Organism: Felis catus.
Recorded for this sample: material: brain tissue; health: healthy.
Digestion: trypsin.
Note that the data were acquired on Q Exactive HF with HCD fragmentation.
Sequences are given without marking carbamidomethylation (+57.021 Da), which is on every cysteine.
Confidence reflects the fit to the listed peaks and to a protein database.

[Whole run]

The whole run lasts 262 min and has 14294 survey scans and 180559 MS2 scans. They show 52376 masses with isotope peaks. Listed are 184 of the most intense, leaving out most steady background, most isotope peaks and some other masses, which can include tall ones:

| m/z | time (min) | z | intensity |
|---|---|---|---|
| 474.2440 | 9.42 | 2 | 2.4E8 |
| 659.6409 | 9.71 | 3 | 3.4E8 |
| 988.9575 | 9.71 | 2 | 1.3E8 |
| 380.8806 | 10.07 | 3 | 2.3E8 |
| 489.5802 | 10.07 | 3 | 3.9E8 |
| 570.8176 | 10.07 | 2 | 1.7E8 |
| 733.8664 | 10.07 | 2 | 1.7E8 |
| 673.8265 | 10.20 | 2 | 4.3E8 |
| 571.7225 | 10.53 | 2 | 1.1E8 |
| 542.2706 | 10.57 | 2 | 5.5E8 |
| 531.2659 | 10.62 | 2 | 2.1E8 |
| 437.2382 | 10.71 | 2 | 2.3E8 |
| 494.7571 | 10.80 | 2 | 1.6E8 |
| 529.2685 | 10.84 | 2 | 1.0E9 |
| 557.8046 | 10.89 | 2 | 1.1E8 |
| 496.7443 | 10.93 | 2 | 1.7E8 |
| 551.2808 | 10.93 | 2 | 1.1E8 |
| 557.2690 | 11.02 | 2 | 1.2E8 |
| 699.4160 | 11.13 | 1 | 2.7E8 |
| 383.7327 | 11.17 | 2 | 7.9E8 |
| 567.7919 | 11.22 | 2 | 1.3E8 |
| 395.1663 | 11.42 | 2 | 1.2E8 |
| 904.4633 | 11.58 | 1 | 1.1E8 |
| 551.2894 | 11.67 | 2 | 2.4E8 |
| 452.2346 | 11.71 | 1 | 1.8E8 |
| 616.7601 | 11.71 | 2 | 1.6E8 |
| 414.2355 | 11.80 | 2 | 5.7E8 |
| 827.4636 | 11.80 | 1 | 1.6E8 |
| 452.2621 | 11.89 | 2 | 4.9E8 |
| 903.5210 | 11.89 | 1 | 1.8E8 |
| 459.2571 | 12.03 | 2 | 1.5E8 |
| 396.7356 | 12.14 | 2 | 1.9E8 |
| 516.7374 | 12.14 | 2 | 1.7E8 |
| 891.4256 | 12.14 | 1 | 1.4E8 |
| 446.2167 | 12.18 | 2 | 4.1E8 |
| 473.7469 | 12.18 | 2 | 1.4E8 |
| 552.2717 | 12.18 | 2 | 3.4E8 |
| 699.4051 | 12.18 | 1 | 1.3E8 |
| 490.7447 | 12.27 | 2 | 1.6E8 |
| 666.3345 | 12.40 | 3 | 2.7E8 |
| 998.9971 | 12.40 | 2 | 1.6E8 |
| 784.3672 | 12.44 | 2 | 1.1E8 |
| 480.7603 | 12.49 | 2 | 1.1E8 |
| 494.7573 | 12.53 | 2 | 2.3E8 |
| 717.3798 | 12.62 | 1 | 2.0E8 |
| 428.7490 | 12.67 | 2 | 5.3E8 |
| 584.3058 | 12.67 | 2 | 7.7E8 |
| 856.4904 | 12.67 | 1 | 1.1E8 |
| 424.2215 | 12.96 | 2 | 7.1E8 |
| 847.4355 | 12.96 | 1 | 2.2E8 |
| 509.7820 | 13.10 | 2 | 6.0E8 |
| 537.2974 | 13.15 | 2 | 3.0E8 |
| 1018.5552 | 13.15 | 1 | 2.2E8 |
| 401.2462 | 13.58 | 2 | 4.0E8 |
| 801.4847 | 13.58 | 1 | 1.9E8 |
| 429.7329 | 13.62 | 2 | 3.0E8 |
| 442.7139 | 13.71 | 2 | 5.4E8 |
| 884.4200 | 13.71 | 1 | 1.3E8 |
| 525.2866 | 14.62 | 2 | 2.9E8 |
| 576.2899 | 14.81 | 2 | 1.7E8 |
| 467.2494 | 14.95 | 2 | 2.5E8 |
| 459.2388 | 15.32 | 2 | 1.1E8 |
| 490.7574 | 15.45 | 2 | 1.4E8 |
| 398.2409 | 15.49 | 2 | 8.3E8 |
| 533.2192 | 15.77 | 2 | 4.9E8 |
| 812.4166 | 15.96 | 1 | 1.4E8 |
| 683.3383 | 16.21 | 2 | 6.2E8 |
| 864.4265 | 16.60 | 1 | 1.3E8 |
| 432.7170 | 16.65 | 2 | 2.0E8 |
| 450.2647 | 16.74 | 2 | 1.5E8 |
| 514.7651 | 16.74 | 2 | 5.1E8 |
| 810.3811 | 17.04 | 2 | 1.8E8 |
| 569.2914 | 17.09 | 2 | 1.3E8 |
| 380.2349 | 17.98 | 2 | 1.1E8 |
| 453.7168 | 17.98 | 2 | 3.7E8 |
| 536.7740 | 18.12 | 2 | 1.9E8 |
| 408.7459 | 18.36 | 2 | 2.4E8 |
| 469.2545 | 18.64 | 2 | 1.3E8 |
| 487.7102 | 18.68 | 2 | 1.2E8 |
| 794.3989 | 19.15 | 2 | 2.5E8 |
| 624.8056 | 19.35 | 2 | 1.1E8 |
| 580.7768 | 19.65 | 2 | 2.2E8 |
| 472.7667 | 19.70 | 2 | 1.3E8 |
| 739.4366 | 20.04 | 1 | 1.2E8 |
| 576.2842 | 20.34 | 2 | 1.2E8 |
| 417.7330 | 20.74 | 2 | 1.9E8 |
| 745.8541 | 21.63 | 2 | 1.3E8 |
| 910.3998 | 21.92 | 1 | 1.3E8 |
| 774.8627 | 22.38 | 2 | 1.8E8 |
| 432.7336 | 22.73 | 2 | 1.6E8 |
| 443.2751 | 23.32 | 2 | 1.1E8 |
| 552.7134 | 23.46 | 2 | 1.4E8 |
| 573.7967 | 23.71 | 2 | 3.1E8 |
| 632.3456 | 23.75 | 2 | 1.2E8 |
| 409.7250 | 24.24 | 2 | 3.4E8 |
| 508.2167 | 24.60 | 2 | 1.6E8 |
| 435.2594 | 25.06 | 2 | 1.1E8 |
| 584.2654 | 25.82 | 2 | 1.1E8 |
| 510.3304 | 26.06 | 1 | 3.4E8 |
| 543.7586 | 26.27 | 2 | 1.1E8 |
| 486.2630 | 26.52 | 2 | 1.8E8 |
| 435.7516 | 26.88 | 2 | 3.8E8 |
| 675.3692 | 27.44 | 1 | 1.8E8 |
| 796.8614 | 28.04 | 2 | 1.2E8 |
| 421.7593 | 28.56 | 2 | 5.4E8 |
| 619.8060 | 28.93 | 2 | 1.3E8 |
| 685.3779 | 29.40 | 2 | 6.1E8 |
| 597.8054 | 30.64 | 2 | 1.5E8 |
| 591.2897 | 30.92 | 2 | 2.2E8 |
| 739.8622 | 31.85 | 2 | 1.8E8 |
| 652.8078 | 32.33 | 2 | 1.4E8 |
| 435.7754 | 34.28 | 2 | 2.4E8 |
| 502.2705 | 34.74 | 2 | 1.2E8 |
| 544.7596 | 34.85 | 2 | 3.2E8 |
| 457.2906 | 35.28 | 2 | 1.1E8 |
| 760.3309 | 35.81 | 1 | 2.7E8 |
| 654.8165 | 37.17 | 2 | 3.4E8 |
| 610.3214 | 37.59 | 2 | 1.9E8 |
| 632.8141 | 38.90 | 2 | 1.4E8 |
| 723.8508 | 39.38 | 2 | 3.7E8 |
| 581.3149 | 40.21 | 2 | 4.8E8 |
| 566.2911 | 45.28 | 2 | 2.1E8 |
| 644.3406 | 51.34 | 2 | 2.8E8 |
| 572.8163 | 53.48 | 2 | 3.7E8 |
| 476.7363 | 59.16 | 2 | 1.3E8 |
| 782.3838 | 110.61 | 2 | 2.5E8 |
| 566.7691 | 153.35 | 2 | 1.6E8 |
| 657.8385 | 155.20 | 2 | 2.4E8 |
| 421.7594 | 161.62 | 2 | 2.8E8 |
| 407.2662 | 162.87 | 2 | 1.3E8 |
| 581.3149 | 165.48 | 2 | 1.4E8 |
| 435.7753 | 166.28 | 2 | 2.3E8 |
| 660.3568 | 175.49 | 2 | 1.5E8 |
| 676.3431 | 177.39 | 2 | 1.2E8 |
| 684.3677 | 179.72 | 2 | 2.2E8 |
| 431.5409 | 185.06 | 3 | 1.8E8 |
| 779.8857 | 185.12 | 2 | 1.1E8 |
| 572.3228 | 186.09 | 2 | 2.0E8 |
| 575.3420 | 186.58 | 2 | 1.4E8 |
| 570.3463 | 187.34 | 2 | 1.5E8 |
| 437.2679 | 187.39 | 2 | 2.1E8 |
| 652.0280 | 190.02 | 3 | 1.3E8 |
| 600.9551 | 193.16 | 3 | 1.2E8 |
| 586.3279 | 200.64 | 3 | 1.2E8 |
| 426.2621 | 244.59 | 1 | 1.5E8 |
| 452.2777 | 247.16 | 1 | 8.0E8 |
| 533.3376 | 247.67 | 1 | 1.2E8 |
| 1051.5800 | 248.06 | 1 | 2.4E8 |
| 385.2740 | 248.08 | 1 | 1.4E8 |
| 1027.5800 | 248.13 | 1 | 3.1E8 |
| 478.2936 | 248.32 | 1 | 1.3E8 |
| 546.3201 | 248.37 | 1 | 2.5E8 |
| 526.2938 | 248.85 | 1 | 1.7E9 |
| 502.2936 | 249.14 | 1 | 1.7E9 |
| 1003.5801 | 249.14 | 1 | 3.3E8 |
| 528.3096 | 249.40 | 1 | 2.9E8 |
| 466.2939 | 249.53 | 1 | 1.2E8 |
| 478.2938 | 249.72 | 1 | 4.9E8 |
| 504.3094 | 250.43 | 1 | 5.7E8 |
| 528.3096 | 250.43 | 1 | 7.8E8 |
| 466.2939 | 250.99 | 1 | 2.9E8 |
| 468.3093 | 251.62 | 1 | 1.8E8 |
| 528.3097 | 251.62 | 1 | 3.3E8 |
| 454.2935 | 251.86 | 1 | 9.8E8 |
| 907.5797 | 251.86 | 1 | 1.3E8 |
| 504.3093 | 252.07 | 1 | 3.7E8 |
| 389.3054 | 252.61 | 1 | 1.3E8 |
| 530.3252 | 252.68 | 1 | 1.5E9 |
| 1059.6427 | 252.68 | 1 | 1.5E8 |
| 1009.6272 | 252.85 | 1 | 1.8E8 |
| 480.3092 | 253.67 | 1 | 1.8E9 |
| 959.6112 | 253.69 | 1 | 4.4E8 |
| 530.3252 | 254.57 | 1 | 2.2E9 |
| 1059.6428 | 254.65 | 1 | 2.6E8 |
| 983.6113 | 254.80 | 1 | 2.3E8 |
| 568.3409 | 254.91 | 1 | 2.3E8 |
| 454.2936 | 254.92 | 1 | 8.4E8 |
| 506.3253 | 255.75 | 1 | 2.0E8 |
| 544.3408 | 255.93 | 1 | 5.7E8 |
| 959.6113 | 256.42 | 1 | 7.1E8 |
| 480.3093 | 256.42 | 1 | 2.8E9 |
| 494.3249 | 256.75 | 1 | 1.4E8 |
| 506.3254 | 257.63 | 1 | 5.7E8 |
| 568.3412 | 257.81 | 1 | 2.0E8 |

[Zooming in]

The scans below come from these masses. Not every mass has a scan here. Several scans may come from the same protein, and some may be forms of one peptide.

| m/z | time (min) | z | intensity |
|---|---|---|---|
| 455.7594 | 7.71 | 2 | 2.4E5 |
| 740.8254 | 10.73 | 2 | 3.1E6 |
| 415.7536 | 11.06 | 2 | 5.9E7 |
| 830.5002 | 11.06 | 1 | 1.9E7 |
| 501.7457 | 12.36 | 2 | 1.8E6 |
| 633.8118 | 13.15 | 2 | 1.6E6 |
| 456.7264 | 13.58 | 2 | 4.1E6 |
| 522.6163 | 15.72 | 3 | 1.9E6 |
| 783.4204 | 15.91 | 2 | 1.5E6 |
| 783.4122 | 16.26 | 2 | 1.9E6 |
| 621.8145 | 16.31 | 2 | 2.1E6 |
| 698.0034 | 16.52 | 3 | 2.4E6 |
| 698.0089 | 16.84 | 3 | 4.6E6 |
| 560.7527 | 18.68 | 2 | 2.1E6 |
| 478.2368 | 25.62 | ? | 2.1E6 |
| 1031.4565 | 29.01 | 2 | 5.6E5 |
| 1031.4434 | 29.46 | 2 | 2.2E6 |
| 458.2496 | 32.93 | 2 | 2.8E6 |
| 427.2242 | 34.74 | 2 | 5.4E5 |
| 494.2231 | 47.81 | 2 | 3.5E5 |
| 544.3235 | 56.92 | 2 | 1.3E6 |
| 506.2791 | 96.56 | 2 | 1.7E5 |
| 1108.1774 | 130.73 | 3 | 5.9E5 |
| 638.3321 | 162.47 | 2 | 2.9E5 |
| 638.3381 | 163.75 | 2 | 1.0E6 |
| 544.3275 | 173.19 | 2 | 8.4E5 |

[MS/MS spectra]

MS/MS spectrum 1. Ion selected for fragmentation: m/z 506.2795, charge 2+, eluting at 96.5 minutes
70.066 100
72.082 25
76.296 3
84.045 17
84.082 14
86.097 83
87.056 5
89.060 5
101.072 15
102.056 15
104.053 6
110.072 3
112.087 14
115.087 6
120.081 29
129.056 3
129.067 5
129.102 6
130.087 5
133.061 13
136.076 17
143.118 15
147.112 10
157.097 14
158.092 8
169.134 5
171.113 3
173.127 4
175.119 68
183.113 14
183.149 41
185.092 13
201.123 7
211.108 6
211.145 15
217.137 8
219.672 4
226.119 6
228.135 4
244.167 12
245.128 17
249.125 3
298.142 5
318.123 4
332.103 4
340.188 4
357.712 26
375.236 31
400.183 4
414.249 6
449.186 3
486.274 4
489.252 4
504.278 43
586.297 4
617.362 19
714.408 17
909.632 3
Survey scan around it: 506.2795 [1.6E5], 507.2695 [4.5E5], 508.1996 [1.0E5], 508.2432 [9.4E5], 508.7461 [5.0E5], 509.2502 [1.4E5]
Candidate sequences:
1) [-17.0265]-QVSPIESLR [0.90]
Protein: VPS33B late endosome and lysosome associated (VPS33B, A0ABI7YFW5)
Identified fragments:
y(1)	175.12
y(3)	375.24
y(4)	504.28
y(5)	617.36
y(6)++	357.71
b(2)	211.11
b(3)	298.14
y(1)-NH3	158.09
a(1)	84.05
a(2)	183.11
internal-SP-CO	157.10
internal-SL-CO	173.13
internal-PI-CO	183.15
internal-SP	185.09
internal-SL	201.12
internal-PI	211.15
internal-PIE	340.19
P immonium	70.07
V immonium	72.08
L/I immonium	86.10
Q immonium	101.07
E immonium	102.06
R-NH3 immonium	112.09

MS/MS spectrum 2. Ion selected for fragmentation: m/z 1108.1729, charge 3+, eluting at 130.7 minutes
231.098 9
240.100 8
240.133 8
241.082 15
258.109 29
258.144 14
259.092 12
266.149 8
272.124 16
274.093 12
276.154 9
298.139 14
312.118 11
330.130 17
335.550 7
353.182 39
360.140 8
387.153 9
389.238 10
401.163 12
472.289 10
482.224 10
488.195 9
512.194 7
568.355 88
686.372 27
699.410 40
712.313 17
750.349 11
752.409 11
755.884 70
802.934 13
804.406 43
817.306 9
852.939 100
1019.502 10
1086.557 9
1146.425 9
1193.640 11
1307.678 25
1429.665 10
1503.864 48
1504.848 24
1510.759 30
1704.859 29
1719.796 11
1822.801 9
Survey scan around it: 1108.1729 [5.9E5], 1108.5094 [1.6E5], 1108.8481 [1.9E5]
Candidate sequences:
1) TEEQEAEAEEAEAAEPPPPETAVETPAELEK selected as M+1 [0.90]
Protein: A kinase-anchoring proteins AKAP-5 and AKAP-12 calmodulin (CaM)-binding domain-containing protein (AKAP12, A0ABI7Y1Y1)
Identified fragments:
y(2)	276.15
y(3)	389.24
y(6)	686.37
y(10)	1086.56
y(14)	1510.76
y(14)++	755.88
y(15)++	804.41
y(16)	1704.86
y(16)++	852.94
b(2)	231.10
b(3)	360.14
b(4)	488.20
b(7)	817.31
b(10)	1146.43
y(2)-H2O	258.14
internal-EE-H2O	241.08
internal-EQ	258.11
internal-EE	259.09
internal-AEA	272.12
internal-AEP	298.14
internal-EAE-H2O	312.12
internal-EAE	330.13
internal-EEQ	387.15
internal-EAEA	401.16

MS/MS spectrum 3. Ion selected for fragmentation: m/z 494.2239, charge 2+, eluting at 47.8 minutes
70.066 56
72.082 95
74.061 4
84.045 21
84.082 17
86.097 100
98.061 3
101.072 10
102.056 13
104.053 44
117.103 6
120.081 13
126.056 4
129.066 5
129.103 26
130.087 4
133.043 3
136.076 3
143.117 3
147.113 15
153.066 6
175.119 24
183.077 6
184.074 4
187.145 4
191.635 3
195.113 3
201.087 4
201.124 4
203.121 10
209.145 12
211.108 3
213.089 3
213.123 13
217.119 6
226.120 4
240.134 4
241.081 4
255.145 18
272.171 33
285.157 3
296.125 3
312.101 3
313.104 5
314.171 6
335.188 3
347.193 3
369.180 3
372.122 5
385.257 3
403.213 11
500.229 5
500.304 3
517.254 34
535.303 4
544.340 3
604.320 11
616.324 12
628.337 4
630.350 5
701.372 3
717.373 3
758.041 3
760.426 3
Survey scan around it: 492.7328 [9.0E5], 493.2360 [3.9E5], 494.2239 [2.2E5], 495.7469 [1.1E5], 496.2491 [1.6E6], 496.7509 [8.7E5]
Candidate sequences:
1) [-17.0265]-QEMVNMPR [0.99]
Protein: Focadhesin (FOCAD, A0ABI7XT34)
Identified fragments:
y(1)	175.12
y(2)	272.17
y(3)	403.21
y(4)	517.25
y(5)	616.32
b(2)	241.08
b(3)	372.12
y(2)-NH3	255.15
y(4)-NH3	500.23
a(1)	84.05
a(2)	213.09
P immonium	70.07
V immonium	72.08
Q immonium	101.07
E immonium	102.06
M immonium	104.05

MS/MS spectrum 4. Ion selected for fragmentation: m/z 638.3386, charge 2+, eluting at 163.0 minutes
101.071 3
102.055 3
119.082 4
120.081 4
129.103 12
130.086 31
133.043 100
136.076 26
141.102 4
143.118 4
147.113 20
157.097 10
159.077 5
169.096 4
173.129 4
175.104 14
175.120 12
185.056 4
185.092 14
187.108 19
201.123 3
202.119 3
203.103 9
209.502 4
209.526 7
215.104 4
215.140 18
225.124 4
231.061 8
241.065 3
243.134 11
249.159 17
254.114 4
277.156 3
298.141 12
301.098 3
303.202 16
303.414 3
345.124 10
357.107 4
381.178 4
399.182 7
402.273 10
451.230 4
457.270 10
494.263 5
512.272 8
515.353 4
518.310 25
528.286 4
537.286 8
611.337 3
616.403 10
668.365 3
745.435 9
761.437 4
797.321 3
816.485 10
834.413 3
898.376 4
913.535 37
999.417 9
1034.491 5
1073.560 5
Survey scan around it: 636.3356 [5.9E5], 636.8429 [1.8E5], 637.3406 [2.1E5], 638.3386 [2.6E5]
Candidate sequences:
1) TTCPAETLVGVK [0.99]
Protein: A kinase-anchoring proteins AKAP-5 and AKAP-12 calmodulin (CaM)-binding domain-containing protein (AKAP12, A0ABI7Y1Y1)
Identified fragments:
y(1)	147.11
y(3)	303.20
y(4)	402.27
y(5)	515.35
y(6)	616.40
y(7)	745.44
y(8)	816.49
y(9)	913.54
y(9)++	457.27
y(10)	1073.56
y(10)++	537.29
b(2)	203.10
y(1)-H2O	129.10
y(1)-NH3	130.09
y(10)-H2O++	528.29
b(2)-H2O	185.09
b(3)-H2O	345.12
a(2)	175.10
internal-PAE	298.14
internal-PAETL	512.27
internal-PAETLV	611.34
E immonium	102.06
C(cam) immonium	133.04

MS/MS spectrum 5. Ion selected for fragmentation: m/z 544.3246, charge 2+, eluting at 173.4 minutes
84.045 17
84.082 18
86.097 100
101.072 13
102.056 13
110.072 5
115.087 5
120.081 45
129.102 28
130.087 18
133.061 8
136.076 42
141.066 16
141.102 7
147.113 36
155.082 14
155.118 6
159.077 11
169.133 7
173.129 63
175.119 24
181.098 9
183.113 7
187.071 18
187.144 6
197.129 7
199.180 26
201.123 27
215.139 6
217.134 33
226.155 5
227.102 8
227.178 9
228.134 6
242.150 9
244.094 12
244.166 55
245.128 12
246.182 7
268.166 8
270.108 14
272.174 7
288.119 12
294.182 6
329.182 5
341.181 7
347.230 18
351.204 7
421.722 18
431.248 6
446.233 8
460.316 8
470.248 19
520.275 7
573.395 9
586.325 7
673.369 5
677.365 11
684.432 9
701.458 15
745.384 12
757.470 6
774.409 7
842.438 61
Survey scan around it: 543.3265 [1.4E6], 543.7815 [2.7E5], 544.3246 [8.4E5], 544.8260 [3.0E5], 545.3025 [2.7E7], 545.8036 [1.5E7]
Candidate sequences:
1) ADTVQLLTVK [0.99]
Protein: A kinase-anchoring proteins AKAP-5 and AKAP-12 calmodulin (CaM)-binding domain-containing protein (AKAP12, A0ABI7Y1Y1)
Identified fragments:
y(1)	147.11
y(2)	246.18
y(3)	347.23
y(4)	460.32
y(5)	573.40
y(6)	701.46
b(2)	187.07
b(3)	288.12
y(1)-H2O	129.10
y(1)-NH3	130.09
y(6)-NH3	684.43
b(3)-H2O	270.11
a(2)	159.08
internal-TVQ	329.18
Q-NH3 immonium	84.05
K-NH3 immonium	84.08
L/I immonium	86.10
Q immonium	101.07

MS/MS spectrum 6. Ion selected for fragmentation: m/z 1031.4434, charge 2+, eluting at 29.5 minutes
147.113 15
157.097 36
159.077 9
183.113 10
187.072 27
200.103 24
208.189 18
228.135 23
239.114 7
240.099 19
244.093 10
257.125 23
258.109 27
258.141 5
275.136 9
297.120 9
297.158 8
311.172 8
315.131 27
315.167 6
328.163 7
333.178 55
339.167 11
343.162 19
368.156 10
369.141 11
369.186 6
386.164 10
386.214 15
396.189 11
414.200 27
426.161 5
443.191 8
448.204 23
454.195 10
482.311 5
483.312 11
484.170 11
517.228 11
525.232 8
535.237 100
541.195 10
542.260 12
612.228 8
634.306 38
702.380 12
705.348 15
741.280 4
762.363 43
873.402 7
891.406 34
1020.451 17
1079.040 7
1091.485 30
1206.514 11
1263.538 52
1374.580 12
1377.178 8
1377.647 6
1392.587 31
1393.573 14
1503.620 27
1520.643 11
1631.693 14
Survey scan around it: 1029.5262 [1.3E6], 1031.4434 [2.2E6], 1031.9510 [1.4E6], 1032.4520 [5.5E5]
Candidate sequences:
1) GVADAQQEGDAEEGAVSDGEK [0.99]
Protein: A kinase-anchoring proteins AKAP-5 and AKAP-12 calmodulin (CaM)-binding domain-containing protein (AKAP12, A0ABI7Y1Y1)
Identified fragments:
y(1)	147.11
y(3)	333.18
y(4)	448.20
y(5)	535.24
y(6)	634.31
y(7)	705.35
y(8)	762.36
y(9)	891.41
y(10)	1020.45
y(11)	1091.49
y(12)	1206.51
y(13)	1263.54
y(14)	1392.59
y(15)	1520.64
b(2)	157.10
b(3)	228.14
b(4)	343.16
b(5)	414.20
b(6)	542.26
y(3)-H2O	315.17
y(5)-H2O	517.23
y(9)-H2O	873.40
y(14)-H2O	1374.58
y(15)-NH3	1503.62
b(5)-H2O	396.19
b(6)-NH3	525.23
internal-AD-CO	159.08
internal-AD	187.07
internal-AQ	200.10
internal-QE-H2O	240.10
internal-GDA	244.09
internal-QQ	257.13
internal-QE	258.11
internal-DAQ	315.13
internal-AQQ	328.16
internal-DAQQ	443.19

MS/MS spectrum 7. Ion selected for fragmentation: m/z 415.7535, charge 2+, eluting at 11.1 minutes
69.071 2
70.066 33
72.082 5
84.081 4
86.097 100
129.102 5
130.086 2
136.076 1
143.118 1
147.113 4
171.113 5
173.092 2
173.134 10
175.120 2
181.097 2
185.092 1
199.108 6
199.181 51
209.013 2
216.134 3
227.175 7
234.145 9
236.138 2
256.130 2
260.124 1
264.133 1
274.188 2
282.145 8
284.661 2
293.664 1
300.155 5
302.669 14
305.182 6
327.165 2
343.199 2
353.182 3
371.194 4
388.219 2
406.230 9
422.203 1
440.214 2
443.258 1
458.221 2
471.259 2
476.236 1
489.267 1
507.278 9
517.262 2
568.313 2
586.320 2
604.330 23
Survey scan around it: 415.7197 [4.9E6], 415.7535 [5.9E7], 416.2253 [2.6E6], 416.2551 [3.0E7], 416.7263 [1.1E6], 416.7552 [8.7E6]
Candidate sequences:
1) IIPTTASK [0.99]
Protein: MSP domain-containing protein (VAPB, A0ABI7WI99)
Identified fragments:
y(1)	147.11
y(2)	234.15
y(3)	305.18
y(4)	406.23
y(5)	507.28
y(6)	604.33
y(6)++	302.67
b(2)	227.18
y(1)-H2O	129.10
y(1)-NH3	130.09
y(2)-H2O	216.13
y(4)-H2O	388.22
y(5)-H2O	489.27
y(6)-H2O	586.32
y(6)-H2O++	293.66
a(2)	199.18
internal-PT-CO	171.11
internal-TA	173.09
internal-PT-H2O	181.10
internal-PT	199.11
internal-TAS	260.12
internal-PTT-H2O	282.15
internal-PTT	300.16
internal-PTTA	371.19
internal-PTTAS	458.22
P immonium	70.07
K-NH3 immonium	84.08
L/I immonium	86.10

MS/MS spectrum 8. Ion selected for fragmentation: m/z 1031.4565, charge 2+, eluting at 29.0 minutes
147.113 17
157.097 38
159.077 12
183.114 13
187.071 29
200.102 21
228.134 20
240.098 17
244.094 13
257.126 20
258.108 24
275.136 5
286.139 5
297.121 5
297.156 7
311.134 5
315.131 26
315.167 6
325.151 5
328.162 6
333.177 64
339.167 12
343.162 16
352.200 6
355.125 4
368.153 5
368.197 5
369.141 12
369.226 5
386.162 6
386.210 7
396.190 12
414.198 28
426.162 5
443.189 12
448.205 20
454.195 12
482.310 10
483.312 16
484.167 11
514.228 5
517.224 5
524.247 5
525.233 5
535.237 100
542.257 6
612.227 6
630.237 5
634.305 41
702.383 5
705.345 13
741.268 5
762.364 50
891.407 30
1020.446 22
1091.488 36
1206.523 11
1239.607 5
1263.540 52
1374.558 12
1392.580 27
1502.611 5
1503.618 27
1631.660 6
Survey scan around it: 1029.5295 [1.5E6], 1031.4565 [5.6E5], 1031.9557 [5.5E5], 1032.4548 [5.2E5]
The same precursor as scan 6 and at about the same time. The peaks in common include that scan's y(7), y(8), y(9), y(10), y(11), y(12), y(13) and y(14).
Candidate sequences:
1) GVADAQQEGDAEEGAVSDGEK [0.99]
Protein: A kinase-anchoring proteins AKAP-5 and AKAP-12 calmodulin (CaM)-binding domain-containing protein (AKAP12, A0ABI7Y1Y1)
Identified fragments:
y(1)	147.11
y(3)	333.18
y(4)	448.21
y(5)	535.24
y(6)	634.31
y(7)	705.35
y(8)	762.36
y(9)	891.41
y(10)	1020.45
y(11)	1091.49
y(12)	1206.52
y(13)	1263.54
y(14)	1392.58
b(2)	157.10
b(3)	228.13
b(4)	343.16
b(5)	414.20
b(6)	542.26
y(3)-H2O	315.17
y(5)-H2O	517.22
y(14)-H2O	1374.56
y(15)-NH3	1503.62
y(16)-NH3	1631.66
b(4)-H2O	325.15
b(5)-H2O	396.19
b(6)-H2O	524.25
b(6)-NH3	525.23
internal-AD-CO	159.08
internal-AD	187.07
internal-AQ	200.10
internal-QE-H2O	240.10
internal-GDA	244.09
internal-QQ	257.13
internal-QE	258.11
internal-VAD	286.14
internal-DAQ	315.13
internal-AQQ	328.16
internal-DAQQ	443.19

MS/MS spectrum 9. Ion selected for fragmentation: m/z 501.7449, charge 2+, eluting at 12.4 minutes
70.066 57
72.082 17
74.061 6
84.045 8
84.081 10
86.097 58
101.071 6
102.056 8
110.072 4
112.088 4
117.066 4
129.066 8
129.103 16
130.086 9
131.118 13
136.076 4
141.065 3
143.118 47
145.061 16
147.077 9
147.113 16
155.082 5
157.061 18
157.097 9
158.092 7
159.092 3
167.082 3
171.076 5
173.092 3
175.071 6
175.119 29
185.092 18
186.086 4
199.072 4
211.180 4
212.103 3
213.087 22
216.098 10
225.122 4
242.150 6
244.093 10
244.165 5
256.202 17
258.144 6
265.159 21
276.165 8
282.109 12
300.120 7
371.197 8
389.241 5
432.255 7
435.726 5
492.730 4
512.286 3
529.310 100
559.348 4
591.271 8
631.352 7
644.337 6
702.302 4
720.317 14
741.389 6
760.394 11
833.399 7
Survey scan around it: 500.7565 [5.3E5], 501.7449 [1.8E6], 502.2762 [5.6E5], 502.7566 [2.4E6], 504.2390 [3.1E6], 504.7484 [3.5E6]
Candidate sequences:
1) SSSPDPGSLR [0.99]
Protein: PNPLA domain-containing protein (PNPLA8, A0ABI7X529)
Identified fragments:
y(1)	175.12
y(4)	432.26
y(5)	529.31
y(5)++	265.16
y(6)	644.34
y(7)	741.39
y(7)++	371.20
b(2)	175.07
y(1)-NH3	158.09
y(5)-NH3	512.29
b(2)-H2O	157.06
b(3)-H2O	244.09
a(2)	147.08
internal-GS-CO	117.07
internal-GS	145.06
internal-PG	155.08
internal-SP-CO	157.10
internal-SP-H2O	167.08
internal-SP	185.09
internal-PD	213.09
internal-GSL	258.14
internal-SPD-H2O	282.11
internal-SPD	300.12
P immonium	70.07
L/I immonium	86.10
R-NH3 immonium	112.09

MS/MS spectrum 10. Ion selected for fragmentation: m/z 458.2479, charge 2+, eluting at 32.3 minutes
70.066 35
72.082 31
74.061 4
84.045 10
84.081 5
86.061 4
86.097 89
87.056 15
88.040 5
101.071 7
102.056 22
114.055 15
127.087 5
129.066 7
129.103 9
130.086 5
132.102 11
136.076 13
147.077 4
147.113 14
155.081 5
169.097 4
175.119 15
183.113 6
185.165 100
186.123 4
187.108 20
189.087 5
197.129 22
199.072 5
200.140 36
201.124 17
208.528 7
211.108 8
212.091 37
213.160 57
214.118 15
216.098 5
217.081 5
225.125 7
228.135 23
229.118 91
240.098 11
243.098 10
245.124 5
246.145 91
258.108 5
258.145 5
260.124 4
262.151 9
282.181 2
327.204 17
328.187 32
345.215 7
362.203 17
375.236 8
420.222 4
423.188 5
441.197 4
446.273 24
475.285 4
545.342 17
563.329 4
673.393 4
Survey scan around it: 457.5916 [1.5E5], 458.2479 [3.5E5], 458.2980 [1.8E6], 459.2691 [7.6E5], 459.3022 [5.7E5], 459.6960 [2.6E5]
Candidate sequences:
1) [-17.0265]-QLDTISQK [0.99]
Protein: ADP ribosylation factor guanine nucleotide exchange factor 1 (ARFGEF1, A0ABI7WET4)
Identified fragments:
y(1)	147.11
y(3)	362.20
y(4)	475.29
b(2)	225.13
b(4)	441.20
y(1)-H2O	129.10
y(1)-NH3	130.09
y(2)-NH3	258.15
b(4)-H2O	423.19
a(1)	84.05
a(2)	197.13
T immonium	74.06
K-NH3 immonium	84.08
L/I immonium	86.10
D immonium	88.04
Q immonium	101.07

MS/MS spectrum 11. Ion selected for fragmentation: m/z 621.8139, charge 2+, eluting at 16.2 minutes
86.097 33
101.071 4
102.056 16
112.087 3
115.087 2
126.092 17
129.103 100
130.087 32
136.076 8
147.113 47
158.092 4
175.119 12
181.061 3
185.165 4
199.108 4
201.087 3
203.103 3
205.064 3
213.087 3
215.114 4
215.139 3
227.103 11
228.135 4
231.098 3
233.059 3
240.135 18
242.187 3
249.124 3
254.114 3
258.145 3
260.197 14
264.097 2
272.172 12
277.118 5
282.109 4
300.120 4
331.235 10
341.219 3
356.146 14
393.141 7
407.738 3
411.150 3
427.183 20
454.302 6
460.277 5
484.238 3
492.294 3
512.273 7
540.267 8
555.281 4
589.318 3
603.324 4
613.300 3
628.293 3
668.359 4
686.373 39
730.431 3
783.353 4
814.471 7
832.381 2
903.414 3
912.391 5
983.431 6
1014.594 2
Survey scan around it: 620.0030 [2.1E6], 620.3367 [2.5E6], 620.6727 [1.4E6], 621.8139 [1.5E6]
Candidate sequences:
1) [-17.0265]-QSTEKPEEALK [0.99]
Protein: A kinase-anchoring proteins AKAP-5 and AKAP-12 calmodulin (CaM)-binding domain-containing protein (AKAP12, A0ABI7Y1Y1)
Identified fragments:
y(1)	147.11
y(2)	260.20
y(3)	331.24
y(4)	460.28
y(5)	589.32
y(6)	686.37
y(7)	814.47
y(7)++	407.74
b(3)	300.12
b(7)	783.35
b(8)	912.39
b(9)	983.43
y(1)-H2O	129.10
y(1)-NH3	130.09
y(2)-H2O	242.19
y(6)-H2O	668.36
b(2)-H2O	181.06
b(3)-H2O	282.11
b(4)-H2O	411.15
prec-NH3++	613.30
internal-PEE	356.15
internal-PEEA	427.18
internal-EKPE	484.24
internal-PEEAL	540.27
L/I immonium	86.10
Q immonium	101.07
E immonium	102.06

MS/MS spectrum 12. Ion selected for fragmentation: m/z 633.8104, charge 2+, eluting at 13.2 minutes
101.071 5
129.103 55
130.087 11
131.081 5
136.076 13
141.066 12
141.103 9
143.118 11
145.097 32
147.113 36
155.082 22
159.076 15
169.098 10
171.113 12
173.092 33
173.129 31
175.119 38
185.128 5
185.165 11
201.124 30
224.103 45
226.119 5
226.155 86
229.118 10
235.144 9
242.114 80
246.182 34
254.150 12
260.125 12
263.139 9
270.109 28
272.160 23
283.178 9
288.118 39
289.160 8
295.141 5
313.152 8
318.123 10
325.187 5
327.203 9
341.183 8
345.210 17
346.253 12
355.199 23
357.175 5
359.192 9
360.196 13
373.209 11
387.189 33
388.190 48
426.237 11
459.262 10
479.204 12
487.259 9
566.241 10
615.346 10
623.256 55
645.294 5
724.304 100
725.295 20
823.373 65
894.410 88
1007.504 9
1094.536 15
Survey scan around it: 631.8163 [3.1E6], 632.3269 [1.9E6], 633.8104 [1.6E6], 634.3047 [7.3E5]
Candidate sequences:
1) ATSIAVTGSGSCR [0.99]
Protein: Dystroglycan 1 (DAG1, A0ABI7ZVM0)
Identified fragments:
y(1)	175.12
y(4)	479.20
y(5)	566.24
y(6)	623.26
y(7)	724.30
y(8)	823.37
y(9)	894.41
y(10)	1007.50
y(11)	1094.54
b(2)	173.09
b(3)	260.13
b(4)	373.21
y(2)-NH3	318.12
b(2)-H2O	155.08
b(3)-H2O	242.11
b(4)-H2O	355.20
b(5)-H2O	426.24
a(2)	145.10
internal-TG-CO	131.08
internal-TG-H2O	141.07
internal-AV-CO	143.12
internal-TG	159.08
internal-AV	171.11
internal-SI-CO	173.13
internal-IA	185.13
internal-SI	201.12
internal-SIA-H2O	254.15
internal-SIA	272.16

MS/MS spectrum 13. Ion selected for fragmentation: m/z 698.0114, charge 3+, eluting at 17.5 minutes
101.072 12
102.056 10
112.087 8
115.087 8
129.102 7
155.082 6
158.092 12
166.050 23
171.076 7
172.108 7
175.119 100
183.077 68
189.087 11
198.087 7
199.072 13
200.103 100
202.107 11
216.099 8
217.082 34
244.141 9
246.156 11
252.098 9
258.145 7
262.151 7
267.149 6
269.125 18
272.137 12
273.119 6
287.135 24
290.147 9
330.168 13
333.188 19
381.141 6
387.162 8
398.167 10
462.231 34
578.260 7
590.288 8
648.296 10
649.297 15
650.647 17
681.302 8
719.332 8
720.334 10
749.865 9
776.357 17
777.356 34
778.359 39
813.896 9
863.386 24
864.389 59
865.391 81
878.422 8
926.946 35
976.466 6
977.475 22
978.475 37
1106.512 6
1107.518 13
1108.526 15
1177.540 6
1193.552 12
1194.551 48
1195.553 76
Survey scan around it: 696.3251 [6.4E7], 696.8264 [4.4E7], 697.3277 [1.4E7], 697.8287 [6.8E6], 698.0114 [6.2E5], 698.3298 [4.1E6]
Candidate sequences:
1) AAPPEQPRPQEATESAGEAR [0.90]
Protein: A kinase-anchoring proteins AKAP-5 and AKAP-12 calmodulin (CaM)-binding domain-containing protein (AKAP12, A0ABI7Y1Y1)
Identified fragments:
y(1)	175.12
y(2)	246.16
y(6)	590.29
y(7)	719.33
y(14)++	749.87
y(15)++	813.90
y(16)++	878.42
y(17)++	926.95
y(18)+++	650.65
y(1)-NH3	158.09
y(6)-NH3++	287.14
a(2)	115.09
Q immonium	101.07
E immonium	102.06
R-NH3 immonium	112.09

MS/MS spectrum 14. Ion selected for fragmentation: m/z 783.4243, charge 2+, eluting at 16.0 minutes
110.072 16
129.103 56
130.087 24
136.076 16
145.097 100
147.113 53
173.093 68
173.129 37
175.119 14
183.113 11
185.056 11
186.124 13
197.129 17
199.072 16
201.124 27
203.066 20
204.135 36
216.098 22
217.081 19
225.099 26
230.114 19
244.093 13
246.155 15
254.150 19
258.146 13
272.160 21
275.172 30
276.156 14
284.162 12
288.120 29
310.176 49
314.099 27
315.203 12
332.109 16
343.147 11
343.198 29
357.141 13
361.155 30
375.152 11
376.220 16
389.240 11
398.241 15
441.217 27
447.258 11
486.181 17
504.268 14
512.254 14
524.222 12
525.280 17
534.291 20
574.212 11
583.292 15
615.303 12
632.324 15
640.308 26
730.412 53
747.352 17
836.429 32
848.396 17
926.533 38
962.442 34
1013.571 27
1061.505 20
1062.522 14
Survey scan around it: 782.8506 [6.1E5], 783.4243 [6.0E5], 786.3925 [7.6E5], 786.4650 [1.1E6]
Candidate sequences:
1) TVQSHSPVPVSATAGK [0.99]
Protein: MSP domain-containing protein (VAPB, A0ABI7WI99)
Identified fragments:
y(1)	147.11
y(2)	204.14
y(3)	275.17
y(4)	376.22
y(5)	447.26
y(6)	534.29
y(8)	730.41
y(10)	926.53
y(11)	1013.57
b(2)	201.12
b(6)	640.31
b(8)	836.43
y(1)-H2O	129.10
y(1)-NH3	130.09
y(2)-H2O	186.12
y(3)-NH3	258.15
b(2)-H2O	183.11
a(2)	173.13
internal-TAG	230.11
internal-SPV	284.16
H immonium	110.07
Apparently also in the isolation window: TADSEVNTDQDIEK, 2+, precursor 782.85. Ions: b(2) 173.09, y(2) 276.16, b(3) 288.12, b(4) 375.15, y(3) 389.24, y(4) 504.27, y(5) 632.32, y(6) 747.35, y(8) 962.44

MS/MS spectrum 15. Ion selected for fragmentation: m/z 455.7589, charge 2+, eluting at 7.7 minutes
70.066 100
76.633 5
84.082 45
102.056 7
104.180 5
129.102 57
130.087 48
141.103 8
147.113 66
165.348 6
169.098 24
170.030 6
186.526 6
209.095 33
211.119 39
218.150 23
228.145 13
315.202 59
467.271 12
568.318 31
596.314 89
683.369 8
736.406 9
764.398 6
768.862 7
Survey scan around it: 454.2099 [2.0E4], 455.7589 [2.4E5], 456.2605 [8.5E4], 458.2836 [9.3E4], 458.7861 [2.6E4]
Candidate sequences:
1) ARPAAEPAK [0.99]
Protein: A kinase-anchoring proteins AKAP-5 and AKAP-12 calmodulin (CaM)-binding domain-containing protein (AKAP12, A0ABI7Y1Y1)
Identified fragments:
y(1)	147.11
y(2)	218.15
y(3)	315.20
y(7)	683.37
b(2)	228.15
b(5)	467.27
b(6)	596.31
b(8)	764.40
y(1)-H2O	129.10
y(1)-NH3	130.09
b(2)-NH3	211.12
a(6)	568.32
a(8)	736.41
internal-PA-CO	141.10
internal-PA	169.10
P immonium	70.07
K-NH3 immonium	84.08
E immonium	102.06

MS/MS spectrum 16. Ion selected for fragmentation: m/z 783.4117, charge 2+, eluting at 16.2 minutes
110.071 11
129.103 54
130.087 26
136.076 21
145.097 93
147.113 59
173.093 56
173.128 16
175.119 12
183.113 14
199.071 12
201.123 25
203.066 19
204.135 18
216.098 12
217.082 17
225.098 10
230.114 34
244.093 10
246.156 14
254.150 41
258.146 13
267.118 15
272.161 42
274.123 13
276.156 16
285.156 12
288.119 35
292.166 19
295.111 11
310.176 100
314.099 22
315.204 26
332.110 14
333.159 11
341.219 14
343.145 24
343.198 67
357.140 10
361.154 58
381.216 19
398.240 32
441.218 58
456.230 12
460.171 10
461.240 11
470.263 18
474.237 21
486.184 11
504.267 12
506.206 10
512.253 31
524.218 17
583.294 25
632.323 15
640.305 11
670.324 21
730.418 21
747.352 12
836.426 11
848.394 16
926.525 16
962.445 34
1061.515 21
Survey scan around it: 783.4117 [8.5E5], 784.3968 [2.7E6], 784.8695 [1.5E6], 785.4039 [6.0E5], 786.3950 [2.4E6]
Same precursor as scan 14 and at about the same time. Shared peaks include scan 14's b(2), b(6), b(8), y(1), y(2) and y(10).
Candidate sequences:
1) TVQSHSPVPVSATAGK [0.90]
Protein: MSP domain-containing protein (VAPB, A0ABI7WI99)
Identified fragments:
y(1)	147.11
y(2)	204.14
y(10)	926.53
b(2)	201.12
b(6)	640.31
b(8)	836.43
y(1)-H2O	129.10
y(1)-NH3	130.09
y(3)-NH3	258.15
b(2)-H2O	183.11
a(2)	173.13
H immonium	110.07
Apparently also in the isolation window: TADSEVNTDQDIEK, 2+, precursor 782.85. Ions: b(2) 173.09, y(2) 276.16, b(3) 288.12, y(4) 504.27, y(5) 632.32, y(6) 747.35, y(8) 962.45, y(9) 1061.52

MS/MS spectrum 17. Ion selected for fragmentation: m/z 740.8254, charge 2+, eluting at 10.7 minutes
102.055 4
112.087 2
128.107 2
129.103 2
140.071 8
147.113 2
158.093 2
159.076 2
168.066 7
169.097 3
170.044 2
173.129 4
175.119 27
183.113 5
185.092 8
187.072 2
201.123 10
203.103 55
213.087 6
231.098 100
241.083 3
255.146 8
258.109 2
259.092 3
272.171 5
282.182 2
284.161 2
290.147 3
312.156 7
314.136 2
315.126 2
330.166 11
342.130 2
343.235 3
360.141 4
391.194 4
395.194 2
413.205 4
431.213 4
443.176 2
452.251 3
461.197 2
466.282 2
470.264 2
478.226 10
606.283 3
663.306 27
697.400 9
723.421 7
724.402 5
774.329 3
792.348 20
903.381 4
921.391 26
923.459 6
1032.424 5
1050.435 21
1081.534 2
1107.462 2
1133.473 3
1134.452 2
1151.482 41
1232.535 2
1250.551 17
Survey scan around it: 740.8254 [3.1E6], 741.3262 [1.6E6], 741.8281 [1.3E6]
Candidate sequences:
1) TEVTEEEGQSTDR [0.99]
Protein: A kinase-anchoring proteins AKAP-5 and AKAP-12 calmodulin (CaM)-binding domain-containing protein (AKAP12, A0ABI7Y1Y1)
Identified fragments:
y(1)	175.12
y(2)	290.15
y(3)	391.19
y(4)	478.23
y(5)	606.28
y(6)	663.31
y(7)	792.35
y(8)	921.39
y(8)++	461.20
y(9)	1050.44
y(10)	1151.48
y(11)	1250.55
b(2)	231.10
b(3)	330.17
b(4)	431.21
y(1)-NH3	158.09
y(8)-H2O	903.38
y(9)-H2O	1032.42
y(10)-H2O	1133.47
y(10)-NH3	1134.45
y(11)-H2O	1232.54
b(2)-H2O	213.09
b(3)-H2O	312.16
b(4)-H2O	413.21
a(2)	203.10
internal-EG-CO	159.08
internal-VT-CO	173.13
internal-VT-H2O	183.11
internal-EG	187.07
internal-VT	201.12
internal-EE-H2O	241.08
internal-EE	259.09
internal-TEE-H2O	342.13
internal-TEE	360.14
E immonium	102.06
R-NH3 immonium	112.09

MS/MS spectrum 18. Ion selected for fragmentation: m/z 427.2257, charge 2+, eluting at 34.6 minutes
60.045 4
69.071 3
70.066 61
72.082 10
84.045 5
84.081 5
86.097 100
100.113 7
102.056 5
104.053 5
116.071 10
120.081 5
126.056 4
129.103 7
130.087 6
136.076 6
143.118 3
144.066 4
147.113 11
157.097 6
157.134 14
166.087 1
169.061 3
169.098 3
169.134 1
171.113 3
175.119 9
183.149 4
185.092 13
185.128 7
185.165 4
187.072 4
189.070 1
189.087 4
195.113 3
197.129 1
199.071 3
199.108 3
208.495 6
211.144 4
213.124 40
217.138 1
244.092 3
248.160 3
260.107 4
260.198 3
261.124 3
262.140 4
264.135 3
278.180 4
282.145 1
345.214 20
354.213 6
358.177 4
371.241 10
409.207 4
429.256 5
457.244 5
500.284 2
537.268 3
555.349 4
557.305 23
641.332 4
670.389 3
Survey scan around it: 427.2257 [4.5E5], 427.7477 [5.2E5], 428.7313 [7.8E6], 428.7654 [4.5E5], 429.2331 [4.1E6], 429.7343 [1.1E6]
Candidate sequences:
1) SPPPYVPP [0.95]
Protein: Dystroglycan 1 (DAG1, A0ABI7ZVM0)
Identified fragments:
y(1)	116.07
y(2)	213.12
b(2)	185.09
b(3)	282.15
b(6)	641.33
y(2)-H2O	195.11
y(4)-H2O	457.24
b(3)-H2O	264.14
a(1)	60.05
a(2)	157.10
internal-PPY	358.18
P immonium	70.07
V immonium	72.08
Y immonium	136.08

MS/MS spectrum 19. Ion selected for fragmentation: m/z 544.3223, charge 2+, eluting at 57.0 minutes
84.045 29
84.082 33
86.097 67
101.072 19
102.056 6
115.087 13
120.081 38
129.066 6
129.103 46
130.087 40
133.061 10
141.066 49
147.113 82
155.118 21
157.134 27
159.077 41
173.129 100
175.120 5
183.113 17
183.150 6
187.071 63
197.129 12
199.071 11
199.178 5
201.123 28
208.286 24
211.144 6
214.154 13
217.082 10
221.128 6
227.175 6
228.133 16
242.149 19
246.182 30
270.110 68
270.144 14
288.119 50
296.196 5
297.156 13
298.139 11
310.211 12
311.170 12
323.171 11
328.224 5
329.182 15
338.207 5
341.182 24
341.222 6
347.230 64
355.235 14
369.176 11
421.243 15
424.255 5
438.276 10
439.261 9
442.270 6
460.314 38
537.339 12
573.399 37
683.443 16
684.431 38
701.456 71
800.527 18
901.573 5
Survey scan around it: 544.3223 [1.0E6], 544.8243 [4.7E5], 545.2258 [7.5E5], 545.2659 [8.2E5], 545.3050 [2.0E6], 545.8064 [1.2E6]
Same precursor as scan 5, but 116 min earlier. Shared peaks include scan 5's b(2), b(3), y(1), y(2), y(3), y(4), y(5) and y(6).
Candidate sequences:
1) ADTVQLLTVK [0.99]
Protein: A kinase-anchoring proteins AKAP-5 and AKAP-12 calmodulin (CaM)-binding domain-containing protein (AKAP12, A0ABI7Y1Y1)
Identified fragments:
y(1)	147.11
y(2)	246.18
y(3)	347.23
y(4)	460.31
y(5)	573.40
y(6)	701.46
y(7)	800.53
y(8)	901.57
b(2)	187.07
b(3)	288.12
y(1)-H2O	129.10
y(1)-NH3	130.09
y(6)-H2O	683.44
y(6)-NH3	684.43
b(3)-H2O	270.11
b(4)-H2O	369.18
a(2)	159.08
internal-TV-CO	173.13
internal-TV-H2O	183.11
internal-DT-H2O	199.07
internal-TV	201.12
internal-QL-CO	214.15
internal-DT	217.08
internal-LL	227.18
internal-VQ	228.13
internal-QL	242.15
internal-LLT-H2O	310.21
internal-TVQ-H2O	311.17
internal-LLT	328.22
internal-TVQ	329.18
internal-QLL	355.24
internal-TVQL	442.27
Q-NH3 immonium	84.05
K-NH3 immonium	84.08
L/I immonium	86.10
Q immonium	101.07

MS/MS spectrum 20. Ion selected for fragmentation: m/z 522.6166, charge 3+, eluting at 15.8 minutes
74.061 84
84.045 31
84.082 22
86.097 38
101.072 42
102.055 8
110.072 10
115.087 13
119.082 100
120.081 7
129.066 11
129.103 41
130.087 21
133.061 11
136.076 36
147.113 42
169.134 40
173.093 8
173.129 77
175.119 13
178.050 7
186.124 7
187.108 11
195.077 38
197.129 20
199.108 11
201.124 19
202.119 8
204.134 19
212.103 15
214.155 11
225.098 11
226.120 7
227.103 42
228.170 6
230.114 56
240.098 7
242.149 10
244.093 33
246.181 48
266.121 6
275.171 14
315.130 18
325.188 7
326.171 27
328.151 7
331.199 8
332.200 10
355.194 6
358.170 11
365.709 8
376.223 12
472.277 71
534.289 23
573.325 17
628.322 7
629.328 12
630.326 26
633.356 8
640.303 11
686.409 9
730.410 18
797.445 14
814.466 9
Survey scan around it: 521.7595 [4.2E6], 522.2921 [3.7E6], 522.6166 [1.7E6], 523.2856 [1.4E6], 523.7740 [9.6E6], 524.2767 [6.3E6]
The same neutral mass as scan 14, at another charge and at about the same time. Shared peaks include scan 14's b(2), b(6), y(1), y(2), y(3), y(4), y(6) and y(8).
Candidate sequences:
1) TVQSHSPVPVSATAGK [0.99]
Protein: MSP domain-containing protein (VAPB, A0ABI7WI99)
Identified fragments:
y(1)	147.11
y(1)++	74.06
y(2)	204.13
y(3)	275.17
y(4)	376.22
y(6)	534.29
y(7)	633.36
y(8)	730.41
y(8)++	365.71
b(2)	201.12
b(6)	640.30
y(1)-H2O	129.10
y(1)-NH3	130.09
y(2)-H2O	186.12
y(2)-NH3	187.11
a(2)	173.13
Q-NH3 immonium	84.05
K-NH3 immonium	84.08
Q immonium	101.07
H immonium	110.07
Apparently also in the isolation window: TQQLTPEVK, 2+, precursor 522.29. Ions: b(2) 230.11, y(2) 246.18, b(3) 358.17, y(4) 472.28, y(5) 573.33, y(6) 686.41, y(7) 814.47

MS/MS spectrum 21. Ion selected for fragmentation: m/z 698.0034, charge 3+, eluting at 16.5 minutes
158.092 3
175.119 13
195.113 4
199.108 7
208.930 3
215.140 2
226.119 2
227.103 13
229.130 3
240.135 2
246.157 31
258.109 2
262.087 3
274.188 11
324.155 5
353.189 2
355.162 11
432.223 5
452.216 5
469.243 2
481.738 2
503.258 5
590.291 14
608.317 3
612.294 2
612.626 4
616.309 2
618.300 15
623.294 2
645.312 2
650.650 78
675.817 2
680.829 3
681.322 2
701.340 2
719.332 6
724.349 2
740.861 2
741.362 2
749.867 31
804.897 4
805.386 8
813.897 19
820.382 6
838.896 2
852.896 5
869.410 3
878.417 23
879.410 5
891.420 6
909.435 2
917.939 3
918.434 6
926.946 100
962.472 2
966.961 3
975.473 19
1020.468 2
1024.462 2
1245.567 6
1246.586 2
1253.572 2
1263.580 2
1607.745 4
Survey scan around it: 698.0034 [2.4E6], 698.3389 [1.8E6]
The same precursor as scan 13. Shared peaks include that scan's y(2), y(6), y(7), y(14)++, y(15)++, y(16)++, y(17)++ and y(18)+++.
Candidate sequences:
1) AAPPEQPRPQEATESAGEAR [0.99]
Protein: A kinase-anchoring proteins AKAP-5 and AKAP-12 calmodulin (CaM)-binding domain-containing protein (AKAP12, A0ABI7Y1Y1)
Identified fragments:
y(1)	175.12
y(2)	246.16
y(4)	432.22
y(5)	503.26
y(6)	590.29
y(7)	719.33
y(8)	820.38
y(9)	891.42
y(10)	1020.47
y(12)	1245.57
y(12)++	623.29
y(13)++	701.34
y(14)++	749.87
y(15)++	813.90
y(16)++	878.42
y(17)++	926.95
y(17)+++	618.30
y(18)++	975.47
y(18)+++	650.65
b(3)	240.14
y(1)-NH3	158.09
y(2)-NH3	229.13
y(14)-H2O++	740.86
y(14)-NH3++	741.36
y(15)-H2O++	804.90
y(15)-NH3++	805.39
y(16)-H2O++	869.41
y(17)-H2O++	917.94
y(17)-NH3++	918.43
y(18)-NH3++	966.96
internal-PP	195.11
internal-PE-CO	199.11
internal-QP	226.12
internal-PE	227.10
internal-EQ	258.11
internal-PPE	324.16
internal-PEQ	355.16
internal-PPEQ	452.22
internal-PEQPR	608.32

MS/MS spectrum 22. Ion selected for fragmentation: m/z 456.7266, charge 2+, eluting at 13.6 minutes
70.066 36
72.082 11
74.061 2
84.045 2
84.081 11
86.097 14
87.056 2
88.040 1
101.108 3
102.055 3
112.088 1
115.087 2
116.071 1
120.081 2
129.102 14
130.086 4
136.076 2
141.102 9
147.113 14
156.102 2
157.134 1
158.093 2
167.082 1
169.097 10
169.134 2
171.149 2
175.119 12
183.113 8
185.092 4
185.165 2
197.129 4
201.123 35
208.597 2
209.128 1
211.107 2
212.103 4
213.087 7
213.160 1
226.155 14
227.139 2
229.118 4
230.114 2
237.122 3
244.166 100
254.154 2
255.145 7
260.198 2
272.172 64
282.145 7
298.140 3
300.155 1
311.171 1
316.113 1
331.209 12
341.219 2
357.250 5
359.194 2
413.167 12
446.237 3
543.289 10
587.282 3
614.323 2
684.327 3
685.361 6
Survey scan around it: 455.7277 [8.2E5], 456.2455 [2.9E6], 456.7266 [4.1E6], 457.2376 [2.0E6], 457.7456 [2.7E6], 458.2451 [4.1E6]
Candidate sequences:
1) DLPAEDPR [0.95]
Protein: LRRCT domain-containing protein (RTN4RL2, A0ABI7ZA21)
Identified fragments:
y(1)	175.12
y(2)	272.17
y(5)	587.28
y(6)	684.33
b(2)	229.12
y(1)-NH3	158.09
y(2)-NH3	255.15
b(2)-H2O	211.11
a(1)	88.04
a(2)	201.12
internal-PAE	298.14
internal-AED	316.11
internal-PAED	413.17
P immonium	70.07
E-H2O immonium	84.05
L/I immonium	86.10
E immonium	102.06
R-NH3 immonium	112.09

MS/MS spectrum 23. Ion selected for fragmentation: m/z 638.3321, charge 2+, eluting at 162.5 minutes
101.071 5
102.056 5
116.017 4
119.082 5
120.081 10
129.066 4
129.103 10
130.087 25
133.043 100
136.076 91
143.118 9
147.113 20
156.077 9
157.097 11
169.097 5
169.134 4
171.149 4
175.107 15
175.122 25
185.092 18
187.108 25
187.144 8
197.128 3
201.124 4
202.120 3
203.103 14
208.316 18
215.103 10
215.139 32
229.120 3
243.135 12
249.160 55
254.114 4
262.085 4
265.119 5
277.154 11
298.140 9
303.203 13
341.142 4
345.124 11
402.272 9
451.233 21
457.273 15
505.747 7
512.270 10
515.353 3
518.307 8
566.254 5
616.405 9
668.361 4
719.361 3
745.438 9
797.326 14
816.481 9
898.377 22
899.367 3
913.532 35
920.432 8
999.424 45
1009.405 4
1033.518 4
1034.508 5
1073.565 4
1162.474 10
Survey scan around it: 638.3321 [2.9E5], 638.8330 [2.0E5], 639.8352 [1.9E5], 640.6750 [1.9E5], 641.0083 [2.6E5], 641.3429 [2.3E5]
The same precursor as scan 4. Shared peaks include scan 4's y(4), y(5), y(6), y(7), y(8), y(9), y(9)++ and y(10).
Candidate sequences:
1) TTCPAETLVGVK [0.99]
Protein: A kinase-anchoring proteins AKAP-5 and AKAP-12 calmodulin (CaM)-binding domain-containing protein (AKAP12, A0ABI7Y1Y1)
Identified fragments:
y(1)	147.11
y(3)	303.20
y(4)	402.27
y(5)	515.35
y(6)	616.41
y(7)	745.44
y(8)	816.48
y(9)	913.53
y(9)++	457.27
y(10)	1073.57
b(2)	203.10
y(1)-H2O	129.10
y(1)-NH3	130.09
b(2)-H2O	185.09
b(3)-H2O	345.12
a(2)	175.11
internal-PAE	298.14
internal-PAETL	512.27
E immonium	102.06
C(cam) immonium	133.04

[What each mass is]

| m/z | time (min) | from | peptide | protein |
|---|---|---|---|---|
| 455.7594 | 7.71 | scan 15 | ARPAAEPAK | AKAP12 |
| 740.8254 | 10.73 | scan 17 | TEVTEEEGQSTDR | AKAP12 |
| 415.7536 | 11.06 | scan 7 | IIPTTASK | VAPB |
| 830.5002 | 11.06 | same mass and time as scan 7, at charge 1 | IIPTTASK | VAPB |
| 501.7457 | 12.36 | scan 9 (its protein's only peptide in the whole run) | SSSPDPGSLR | PNPLA8 (rests on one peptide) |
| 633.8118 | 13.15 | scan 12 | ATSIAVTGSGSCR | DAG1 |
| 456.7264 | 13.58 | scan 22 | DLPAEDPR | RTN4RL2 |
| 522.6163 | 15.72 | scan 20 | TVQSHSPVPVSATAGK | VAPB |
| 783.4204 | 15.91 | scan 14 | TVQSHSPVPVSATAGK | VAPB |
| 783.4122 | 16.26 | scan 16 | TVQSHSPVPVSATAGK | VAPB |
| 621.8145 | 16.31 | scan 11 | [-17.0265]-QSTEKPEEALK | AKAP12 |
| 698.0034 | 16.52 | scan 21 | AAPPEQPRPQEATESAGEAR | AKAP12 |
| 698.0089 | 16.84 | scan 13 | AAPPEQPRPQEATESAGEAR | AKAP12 |
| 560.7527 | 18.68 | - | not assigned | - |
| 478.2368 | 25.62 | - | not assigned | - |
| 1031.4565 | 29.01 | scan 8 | GVADAQQEGDAEEGAVSDGEK | AKAP12 |
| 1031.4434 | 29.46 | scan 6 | GVADAQQEGDAEEGAVSDGEK | AKAP12 |
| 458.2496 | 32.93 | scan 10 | [-17.0265]-QLDTISQK | ARFGEF1 |
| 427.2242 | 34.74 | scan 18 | SPPPYVPP | DAG1 |
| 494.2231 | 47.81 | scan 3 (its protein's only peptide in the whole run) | [-17.0265]-QEMVNMPR | FOCAD (rests on one peptide) |
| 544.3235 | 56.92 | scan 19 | ADTVQLLTVK | AKAP12 |
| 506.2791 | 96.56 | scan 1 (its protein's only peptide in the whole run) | [-17.0265]-QVSPIESLR | VPS33B (rests on one peptide) |
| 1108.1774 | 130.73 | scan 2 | TEEQEAEAEEAEAAEPPPPETAVETPAELEK selected as M+1 | AKAP12 |
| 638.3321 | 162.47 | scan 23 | TTCPAETLVGVK | AKAP12 |
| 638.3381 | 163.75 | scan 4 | TTCPAETLVGVK | AKAP12 |
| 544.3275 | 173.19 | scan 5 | ADTVQLLTVK | AKAP12 |

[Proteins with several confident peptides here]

- Scans 2, 4, 5, 6, 8, 11, 13, 15, 17, 19, 21 and 23: 8 peptides of A kinase-anchoring proteins AKAP-5 and AKAP-12 calmodulin (CaM)-binding domain-containing protein (AKAP12, A0ABI7Y1Y1). These scans cover residues 95-104, 139-149, 250-269, 321-360, 476-496, 1036-1047 and 1159-1171 of its 1675 residues.
- Scans 7, 14, 16 and 20: 2 peptides of MSP domain-containing protein (VAPB, A0ABI7WI99). These scans cover residues 140-147 and 201-216 of its 243 residues.
- Scans 12 and 18: 2 peptides of Dystroglycan 1 (DAG1, A0ABI7ZVM0). These scans cover residues 699-711 and 885-892 of its 892 residues.